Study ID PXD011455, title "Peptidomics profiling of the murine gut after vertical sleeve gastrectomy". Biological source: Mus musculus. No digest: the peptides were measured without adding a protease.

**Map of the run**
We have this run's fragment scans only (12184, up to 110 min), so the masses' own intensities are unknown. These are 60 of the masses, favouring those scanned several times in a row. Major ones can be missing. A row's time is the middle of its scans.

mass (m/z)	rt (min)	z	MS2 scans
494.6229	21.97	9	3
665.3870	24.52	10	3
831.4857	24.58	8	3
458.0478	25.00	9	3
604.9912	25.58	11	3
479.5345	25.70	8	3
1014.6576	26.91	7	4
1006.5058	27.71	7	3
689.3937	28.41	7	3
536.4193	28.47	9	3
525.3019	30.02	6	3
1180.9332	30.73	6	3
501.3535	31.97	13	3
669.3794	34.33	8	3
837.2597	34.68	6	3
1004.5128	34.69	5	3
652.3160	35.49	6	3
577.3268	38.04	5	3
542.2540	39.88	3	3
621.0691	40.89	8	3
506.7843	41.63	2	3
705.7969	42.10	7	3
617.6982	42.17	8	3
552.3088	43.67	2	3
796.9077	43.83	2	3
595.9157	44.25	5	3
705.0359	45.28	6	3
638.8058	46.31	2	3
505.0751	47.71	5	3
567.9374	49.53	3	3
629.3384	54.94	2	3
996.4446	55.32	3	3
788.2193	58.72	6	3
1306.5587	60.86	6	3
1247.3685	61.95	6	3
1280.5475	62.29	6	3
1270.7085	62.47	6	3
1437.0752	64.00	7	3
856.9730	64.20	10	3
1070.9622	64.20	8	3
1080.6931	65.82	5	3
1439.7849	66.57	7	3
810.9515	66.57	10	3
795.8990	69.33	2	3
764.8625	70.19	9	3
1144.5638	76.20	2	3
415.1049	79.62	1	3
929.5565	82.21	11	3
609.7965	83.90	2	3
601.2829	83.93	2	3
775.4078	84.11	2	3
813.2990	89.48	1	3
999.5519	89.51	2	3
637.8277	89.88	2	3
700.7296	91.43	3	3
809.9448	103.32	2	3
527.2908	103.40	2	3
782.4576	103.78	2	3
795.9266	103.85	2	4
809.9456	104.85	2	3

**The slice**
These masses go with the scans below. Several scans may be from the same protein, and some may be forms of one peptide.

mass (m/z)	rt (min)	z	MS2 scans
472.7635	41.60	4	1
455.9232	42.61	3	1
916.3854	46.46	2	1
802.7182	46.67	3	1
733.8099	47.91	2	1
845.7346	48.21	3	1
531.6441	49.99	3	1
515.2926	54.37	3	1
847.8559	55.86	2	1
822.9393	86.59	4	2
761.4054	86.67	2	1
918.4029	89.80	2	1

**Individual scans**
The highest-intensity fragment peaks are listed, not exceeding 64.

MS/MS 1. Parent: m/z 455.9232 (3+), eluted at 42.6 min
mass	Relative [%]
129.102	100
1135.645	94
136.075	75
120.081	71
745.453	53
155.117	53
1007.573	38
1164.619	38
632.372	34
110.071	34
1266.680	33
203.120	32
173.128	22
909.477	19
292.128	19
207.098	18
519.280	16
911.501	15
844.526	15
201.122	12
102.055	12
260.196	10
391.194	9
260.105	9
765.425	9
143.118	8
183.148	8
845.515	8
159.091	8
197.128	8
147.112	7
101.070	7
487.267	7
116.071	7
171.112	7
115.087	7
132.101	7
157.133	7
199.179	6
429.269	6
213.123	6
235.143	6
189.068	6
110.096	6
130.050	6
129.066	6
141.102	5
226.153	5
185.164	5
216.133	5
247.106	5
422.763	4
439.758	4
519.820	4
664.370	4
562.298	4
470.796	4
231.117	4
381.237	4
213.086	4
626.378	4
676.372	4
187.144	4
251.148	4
Hits:
* VMGAYVLLKRES, probability 0.99
Source protein: Signal peptidase complex catalytic subunit SEC11C (Sec11c, Q9D8V7)
Ion assignments: 102.055 [E immonium], 136.075 [Y immonium], 203.120 [a2], 231.117 [b2], 260.105 [internal-MGA], 292.128 [internal-GAY], 391.194 [y3], 422.763 [y7^2+], 519.280 [y4], 632.372 [y5], 745.453 [y6], 844.526 [y7], 1007.573 [y8], 1135.645 [y10], 1266.680 [y11]

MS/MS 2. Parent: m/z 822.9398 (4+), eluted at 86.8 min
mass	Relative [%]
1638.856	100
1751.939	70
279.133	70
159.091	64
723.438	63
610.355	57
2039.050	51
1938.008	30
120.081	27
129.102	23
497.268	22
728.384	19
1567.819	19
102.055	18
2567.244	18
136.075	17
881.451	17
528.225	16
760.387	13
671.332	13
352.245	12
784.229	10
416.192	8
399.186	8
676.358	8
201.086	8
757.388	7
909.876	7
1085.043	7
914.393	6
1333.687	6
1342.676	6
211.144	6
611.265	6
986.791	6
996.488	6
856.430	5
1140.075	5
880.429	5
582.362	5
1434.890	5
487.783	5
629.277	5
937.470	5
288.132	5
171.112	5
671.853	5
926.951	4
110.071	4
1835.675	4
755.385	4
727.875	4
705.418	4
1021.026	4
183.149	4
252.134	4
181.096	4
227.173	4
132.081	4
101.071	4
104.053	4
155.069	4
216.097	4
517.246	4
Hits: no peptide assigned

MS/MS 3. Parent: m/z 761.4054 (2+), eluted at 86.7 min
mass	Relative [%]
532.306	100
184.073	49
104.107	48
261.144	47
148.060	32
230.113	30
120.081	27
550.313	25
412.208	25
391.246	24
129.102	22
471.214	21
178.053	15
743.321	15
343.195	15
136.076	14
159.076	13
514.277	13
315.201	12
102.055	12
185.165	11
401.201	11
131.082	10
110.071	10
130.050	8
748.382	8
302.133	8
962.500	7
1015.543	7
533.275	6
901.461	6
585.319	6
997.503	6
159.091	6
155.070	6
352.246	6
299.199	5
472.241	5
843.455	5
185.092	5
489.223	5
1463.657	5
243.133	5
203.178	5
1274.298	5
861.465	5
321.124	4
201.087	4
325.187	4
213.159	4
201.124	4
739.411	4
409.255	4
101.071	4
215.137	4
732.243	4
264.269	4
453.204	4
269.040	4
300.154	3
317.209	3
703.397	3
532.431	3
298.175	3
Hits:
* SAAILEYLTAEVLE, probability 0.99
Source protein: Histone H2A.Z (H2az1, P0C0S6) (or a close relative)
Ion assignments: 102.055 [E immonium], 130.050 [y1-18], 131.082 [a2], 136.076 [Y immonium], 148.060 [y1], 159.076 [b2], 230.113 [b3], 243.133 [y2-18], 261.144 [y2], 300.154 [internal-AEV], 302.133 [internal-TAE], 315.201 [a4], 325.187 [b4-18], 343.195 [b4], 401.201 [internal-TAEV], 585.319 [b6], 748.382 [b7], 843.455 [b8-18], 861.465 [b8], 962.500 [b9], 1015.543 [b10-18]

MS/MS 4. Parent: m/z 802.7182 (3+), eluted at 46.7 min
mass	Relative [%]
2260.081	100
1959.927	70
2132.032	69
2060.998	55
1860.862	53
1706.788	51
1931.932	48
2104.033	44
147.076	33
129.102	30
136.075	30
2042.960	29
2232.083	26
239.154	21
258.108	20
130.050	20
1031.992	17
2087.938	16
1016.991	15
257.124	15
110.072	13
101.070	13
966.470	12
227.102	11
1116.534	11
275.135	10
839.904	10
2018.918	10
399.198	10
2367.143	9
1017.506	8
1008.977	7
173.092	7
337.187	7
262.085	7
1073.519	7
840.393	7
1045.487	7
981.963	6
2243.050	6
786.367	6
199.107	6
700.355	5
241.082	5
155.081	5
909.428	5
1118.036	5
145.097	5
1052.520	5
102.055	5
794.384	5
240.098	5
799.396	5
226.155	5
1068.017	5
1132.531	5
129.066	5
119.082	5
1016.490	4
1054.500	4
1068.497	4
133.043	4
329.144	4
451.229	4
Hits:
* TC[+57.0215]IMAPRERINC[+57.0215]GFPGVTAQQ, probability 0.90
Source protein: Trefoil factor 1 (Tff1, Q08423)
Ion assignments: 101.070 [Q immonium], 102.055 [E immonium], 129.066 [y1-18], 130.050 [y1-17], 133.043 [C(cam) immonium], 145.097 [internal-TA-28], 147.076 [y1], 155.081 [internal-PG], 173.092 [internal-TA], 257.124 [y2-18], 258.108 [y2-17], 262.085 [b2], 275.135 [y2], 329.144 [y3-17], 700.355 [y7], 1016.490 [y18^2+], 1706.788 [b14], 1860.862 [b16], 1931.932 [a17], 1959.927 [b17], 2042.960 [b18-18], 2060.998 [b18], 2104.033 [a19], 2132.032 [b19], 2232.083 [a20], 2243.050 [b20-17], 2260.081 [b20]

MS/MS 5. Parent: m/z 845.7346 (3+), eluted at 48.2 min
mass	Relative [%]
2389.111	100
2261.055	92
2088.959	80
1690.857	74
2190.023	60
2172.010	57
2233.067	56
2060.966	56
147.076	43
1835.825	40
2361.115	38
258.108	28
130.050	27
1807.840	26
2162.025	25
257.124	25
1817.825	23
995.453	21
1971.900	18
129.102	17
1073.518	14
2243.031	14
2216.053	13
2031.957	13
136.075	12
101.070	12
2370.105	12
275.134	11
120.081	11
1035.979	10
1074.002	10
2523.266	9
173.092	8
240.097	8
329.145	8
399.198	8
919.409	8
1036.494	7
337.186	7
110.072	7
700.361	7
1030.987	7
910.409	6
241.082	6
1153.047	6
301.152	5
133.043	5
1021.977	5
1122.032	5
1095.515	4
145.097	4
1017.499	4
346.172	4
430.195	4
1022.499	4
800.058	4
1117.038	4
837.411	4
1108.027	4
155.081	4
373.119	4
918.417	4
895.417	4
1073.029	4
Compared with scan 4, this peptide measures about 129.05 Da heavier. Shared peaks include that scan's y1, y2 and y7. Moved by the same mass: scan 4's b14 to 1835.825 (b15 here), b17 to 2088.959 (b18 here), b18 to 2190.023 (b19 here), b19 to 2261.055 (b20 here), b20 to 2389.111 (b21 here).
Hits:
* ETC[+57.0215]IMAPRERINC[+57.0215]GFPGVTAQQ, probability 0.90
Source protein: Trefoil factor 1 (Tff1, Q08423)
Ion assignments: 101.070 [Q immonium], 120.081 [F immonium], 130.050 [y1-17], 133.043 [C(cam) immonium], 145.097 [internal-TA-28], 147.076 [y1], 155.081 [internal-PG], 173.092 [internal-TA], 257.124 [y2-18], 258.108 [y2-17], 275.134 [y2], 301.152 [internal-TAQ], 329.145 [y3-17], 346.172 [y3], 373.119 [b3-18], 430.195 [y4-17], 700.361 [y7], 918.417 [b15^2+], 995.453 [b17^2+], 1035.979 [b18-18^2+], 1073.029 [y19^2+], 1095.515 [b19^2+], 1122.032 [b20-18^2+], 1153.047 [y20^2+], 1807.840 [a15], 1817.825 [b15-18], 1835.825 [b15], 1971.900 [b17-18], 2031.957 [y18], 2060.966 [a18], 2088.959 [b18], 2162.025 [a19], 2172.010 [b19-18], 2190.023 [b19], 2233.067 [a20], 2243.031 [b20-18], 2261.055 [b20], 2361.115 [a21], 2389.111 [b21]

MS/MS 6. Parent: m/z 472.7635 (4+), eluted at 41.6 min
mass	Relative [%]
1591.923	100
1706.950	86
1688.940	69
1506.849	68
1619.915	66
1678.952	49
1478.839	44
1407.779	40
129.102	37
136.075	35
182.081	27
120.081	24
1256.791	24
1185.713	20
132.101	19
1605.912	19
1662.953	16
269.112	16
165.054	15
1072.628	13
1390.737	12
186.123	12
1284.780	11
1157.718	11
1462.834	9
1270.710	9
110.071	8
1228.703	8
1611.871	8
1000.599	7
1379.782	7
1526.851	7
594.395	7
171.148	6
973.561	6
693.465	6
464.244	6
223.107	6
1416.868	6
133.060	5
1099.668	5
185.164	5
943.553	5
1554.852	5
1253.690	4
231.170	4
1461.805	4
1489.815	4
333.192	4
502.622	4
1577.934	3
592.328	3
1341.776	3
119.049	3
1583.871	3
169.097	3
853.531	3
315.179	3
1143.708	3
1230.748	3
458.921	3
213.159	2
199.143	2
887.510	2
Hits:
* GREFGNLARIRHVISY, probability 0.90
Source protein: Cytochrome b-c1 complex subunit 8 (Uqcrq, Q9CQ69)
Ion assignments: 110.071 [H immonium], 120.081 [F immonium], 136.075 [Y immonium], 182.081 [y1], 185.164 [internal-VI-28], 213.159 [internal-VI], 269.112 [y2], 315.179 [a3], 887.510 [y7], 1253.690 [b11-17], 1270.710 [b11], 1341.776 [y11], 1379.782 [a12], 1390.737 [b12-17], 1407.779 [b12], 1478.839 [a13], 1489.815 [b13-17], 1506.849 [b13], 1591.923 [a14], 1619.915 [b14], 1678.952 [a15], 1688.940 [b15-18], 1706.950 [b15]

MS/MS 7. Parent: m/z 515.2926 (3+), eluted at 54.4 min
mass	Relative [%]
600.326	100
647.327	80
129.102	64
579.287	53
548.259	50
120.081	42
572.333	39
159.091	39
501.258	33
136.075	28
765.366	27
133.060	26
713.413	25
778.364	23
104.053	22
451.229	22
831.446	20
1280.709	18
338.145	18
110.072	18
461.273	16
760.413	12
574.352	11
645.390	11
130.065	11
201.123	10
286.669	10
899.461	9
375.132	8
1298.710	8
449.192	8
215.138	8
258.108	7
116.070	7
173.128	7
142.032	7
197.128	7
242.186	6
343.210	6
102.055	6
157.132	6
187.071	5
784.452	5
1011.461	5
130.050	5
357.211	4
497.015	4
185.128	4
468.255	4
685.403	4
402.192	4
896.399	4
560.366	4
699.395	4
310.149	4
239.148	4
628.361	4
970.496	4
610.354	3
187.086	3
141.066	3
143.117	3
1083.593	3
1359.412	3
Hits:
* VRMNVLADALKSIN, probability 0.99
Source protein: Small ribosomal subunit protein uS8 (Rps15a, P62245)
Ion assignments: 104.053 [M immonium], 120.081 [b2-17^2+], 133.060 [y1], 239.148 [b2-17], 258.108 [internal-ADA], 357.211 [b6^2+], 402.192 [internal-RMN], 461.273 [y4], 501.258 [b4], 572.333 [a5], 574.352 [y5], 600.326 [b5], 628.361 [y6-17], 645.390 [y6], 713.413 [b6], 760.413 [y7], 784.452 [b7], 831.446 [y8], 899.461 [b8], 970.496 [b9], 1083.593 [b10], 1280.709 [b12-18], 1298.710 [b12]

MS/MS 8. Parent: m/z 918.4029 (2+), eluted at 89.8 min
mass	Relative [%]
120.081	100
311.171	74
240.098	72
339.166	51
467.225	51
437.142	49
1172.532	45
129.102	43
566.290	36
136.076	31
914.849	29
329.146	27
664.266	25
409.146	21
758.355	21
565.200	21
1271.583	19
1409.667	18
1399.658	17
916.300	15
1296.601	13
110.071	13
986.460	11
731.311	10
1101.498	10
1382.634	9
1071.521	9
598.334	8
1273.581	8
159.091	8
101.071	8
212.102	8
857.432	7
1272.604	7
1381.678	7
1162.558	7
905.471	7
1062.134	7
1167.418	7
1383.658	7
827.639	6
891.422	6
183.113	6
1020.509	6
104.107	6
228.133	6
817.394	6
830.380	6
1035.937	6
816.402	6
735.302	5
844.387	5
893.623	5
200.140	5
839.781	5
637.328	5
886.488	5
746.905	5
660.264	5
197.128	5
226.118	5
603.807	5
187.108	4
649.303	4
Hits: no peptide assigned

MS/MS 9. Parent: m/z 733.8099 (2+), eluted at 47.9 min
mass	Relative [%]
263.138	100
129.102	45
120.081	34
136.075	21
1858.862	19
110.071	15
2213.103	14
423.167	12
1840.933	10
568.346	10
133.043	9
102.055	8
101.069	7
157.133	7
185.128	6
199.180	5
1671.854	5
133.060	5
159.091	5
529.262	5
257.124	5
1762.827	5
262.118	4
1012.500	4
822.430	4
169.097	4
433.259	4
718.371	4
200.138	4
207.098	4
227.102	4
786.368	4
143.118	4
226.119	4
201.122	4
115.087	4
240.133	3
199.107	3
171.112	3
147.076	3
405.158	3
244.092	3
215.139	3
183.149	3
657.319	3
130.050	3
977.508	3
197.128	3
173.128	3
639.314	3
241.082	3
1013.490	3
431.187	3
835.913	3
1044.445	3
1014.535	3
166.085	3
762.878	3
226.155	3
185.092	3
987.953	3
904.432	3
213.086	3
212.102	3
Hits:
* AIENTQEEEC[+57.0215]PF, probability 0.99
Source protein: Trefoil factor 1 (Tff1, Q08423)
Ion assignments: 101.069 [Q immonium], 102.055 [E immonium], 120.081 [F immonium], 133.043 [C(cam) immonium], 157.133 [a2], 166.085 [y1], 185.128 [b2], 263.138 [y2], 405.158 [y3-18], 423.167 [y3], 529.262 [b5], 639.314 [b6-18], 657.319 [b6], 786.368 [b7], 1044.445 [b9]

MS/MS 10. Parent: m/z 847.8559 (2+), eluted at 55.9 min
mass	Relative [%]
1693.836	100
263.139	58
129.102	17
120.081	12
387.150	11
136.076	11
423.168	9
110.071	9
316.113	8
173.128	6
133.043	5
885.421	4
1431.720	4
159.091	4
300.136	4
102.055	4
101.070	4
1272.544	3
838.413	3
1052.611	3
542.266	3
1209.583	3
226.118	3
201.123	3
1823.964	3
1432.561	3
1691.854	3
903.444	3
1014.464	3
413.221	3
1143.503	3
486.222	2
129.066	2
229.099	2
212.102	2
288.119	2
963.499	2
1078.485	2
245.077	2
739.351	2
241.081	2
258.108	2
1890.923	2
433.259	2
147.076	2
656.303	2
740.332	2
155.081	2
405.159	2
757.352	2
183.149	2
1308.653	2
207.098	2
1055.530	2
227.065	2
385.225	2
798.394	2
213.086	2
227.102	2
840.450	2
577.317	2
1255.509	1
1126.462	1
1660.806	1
Against scan 9, this peptide measures about 228.09 Da heavier. Recurring here: scan 9's y2 and y3. Shifted by that mass: scan 9's b2 to 413.221 (b4 here), b5 to 757.352 (b7 here), b6 to 885.421 (b8 here), b7 to 1014.464 (b9 here), b9 to 1272.544 (b11 here).
Hits:
* PMAIENTQEEEC[+57.0215]PF, probability 0.99
Source protein: Trefoil factor 1 (Tff1, Q08423)
Ion assignments: 101.070 [Q immonium], 102.055 [E immonium], 120.081 [F immonium], 133.043 [C(cam) immonium], 229.099 [b2], 263.139 [y2], 300.136 [b3], 385.225 [a4], 387.150 [internal-QEE], 405.159 [y3-18], 413.221 [b4], 423.168 [y3], 542.266 [b5], 656.303 [b6], 739.351 [b7-18], 740.332 [b7-17], 757.352 [b7], 885.421 [b8], 1014.464 [b9], 1126.462 [b10-17], 1143.503 [b10], 1255.509 [b11-17], 1272.544 [b11], 1432.561 [b12]

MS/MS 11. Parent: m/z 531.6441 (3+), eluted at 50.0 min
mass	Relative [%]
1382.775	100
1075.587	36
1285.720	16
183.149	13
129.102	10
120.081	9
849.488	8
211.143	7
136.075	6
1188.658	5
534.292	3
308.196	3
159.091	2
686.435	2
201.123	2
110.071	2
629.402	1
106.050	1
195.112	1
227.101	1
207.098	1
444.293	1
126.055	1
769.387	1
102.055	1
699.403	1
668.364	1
Hits:
* PLPPLPEYGGKVRLG, probability 0.99
Source protein: ATP synthase peripheral stalk subunit b, mitochondrial (Atp5pb, Q9CQQ7)
Ion assignments: 102.055 [E immonium], 136.075 [Y immonium], 183.149 [a2], 195.112 [internal-PP], 211.143 [b2], 227.101 [internal-PE], 308.196 [b3], 444.293 [y4], 534.292 [internal-PPLPE], 629.402 [y6], 686.435 [y7], 849.488 [y8], 1075.587 [y10], 1188.658 [y11], 1285.720 [y12], 1382.775 [y13]

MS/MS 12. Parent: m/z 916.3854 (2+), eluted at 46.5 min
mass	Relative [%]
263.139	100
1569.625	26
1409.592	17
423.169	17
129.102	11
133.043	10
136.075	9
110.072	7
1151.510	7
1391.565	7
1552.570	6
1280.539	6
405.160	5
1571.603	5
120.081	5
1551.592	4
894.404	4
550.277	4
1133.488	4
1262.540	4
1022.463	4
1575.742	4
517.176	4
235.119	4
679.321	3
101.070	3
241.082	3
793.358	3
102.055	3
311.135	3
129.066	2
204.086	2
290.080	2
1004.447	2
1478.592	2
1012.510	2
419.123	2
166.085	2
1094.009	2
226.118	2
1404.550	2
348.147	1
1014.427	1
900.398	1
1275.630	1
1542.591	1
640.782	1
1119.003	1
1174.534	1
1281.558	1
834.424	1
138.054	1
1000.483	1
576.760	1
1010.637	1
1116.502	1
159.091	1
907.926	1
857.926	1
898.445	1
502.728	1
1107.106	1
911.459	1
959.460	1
Relative to scan 10, this peptide measures about 137.06 Da heavier. The peaks in common include that scan's y2 and y3. Moved by the same mass: that scan's b4 to 550.277 (b5 here), b5 to 679.321 (b6 here), b6 to 793.358 (b7 here), b7 to 894.404 (b8 here), b8 to 1022.463 (b9 here).
Hits:
* HPMAIENTQEEEC[+57.0215]PF, probability 0.99
Source protein: Trefoil factor 1 (Tff1, Q08423)
Ion assignments: 101.070 [Q immonium], 102.055 [E immonium], 110.072 [H immonium], 120.081 [F immonium], 133.043 [C(cam) immonium], 166.085 [y1], 235.119 [b2], 263.139 [y2], 290.080 [internal-EC[+57.0215]], 348.147 [b3-18], 405.160 [y3-18], 419.123 [internal-EEC[+57.0215]], 423.169 [y3], 502.728 [b9-18^2+], 550.277 [b5], 640.782 [b11^2+], 679.321 [b6], 793.358 [b7], 894.404 [b8], 1004.447 [b9-18], 1022.463 [b9], 1133.488 [b10-18], 1151.510 [b10], 1262.540 [b11-18], 1280.539 [b11], 1391.565 [b12-18], 1409.592 [b12], 1551.592 [b13-18], 1569.625 [b13]

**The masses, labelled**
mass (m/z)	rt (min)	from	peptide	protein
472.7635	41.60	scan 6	GREFGNLARIRHVISY	Uqcrq
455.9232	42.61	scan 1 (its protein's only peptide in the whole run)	VMGAYVLLKRES	Sec11c (rests on one peptide)
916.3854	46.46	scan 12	HPMAIENTQEEEC[+57.0215]PF	Tff1
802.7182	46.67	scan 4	TC[+57.0215]IMAPRERINC[+57.0215]GFPGVTAQQ	Tff1
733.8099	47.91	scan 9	AIENTQEEEC[+57.0215]PF	Tff1
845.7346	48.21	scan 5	ETC[+57.0215]IMAPRERINC[+57.0215]GFPGVTAQQ	Tff1
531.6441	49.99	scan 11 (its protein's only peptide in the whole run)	PLPPLPEYGGKVRLG	Atp5pb (rests on one peptide)
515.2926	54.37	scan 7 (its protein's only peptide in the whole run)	VRMNVLADALKSIN	Rps15a (rests on one peptide)
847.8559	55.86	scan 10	PMAIENTQEEEC[+57.0215]PF	Tff1
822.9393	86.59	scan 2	not assigned	-
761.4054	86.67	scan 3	SAAILEYLTAEVLE	H2az1 (or a close relative)
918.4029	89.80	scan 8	not assigned	-

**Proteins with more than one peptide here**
- Scans 4, 5, 9, 10 and 12: 5 peptides of Trefoil factor 1 (Tff1, Q08423). These scans cover residues 32-53 and 73-87 of its 87 residues.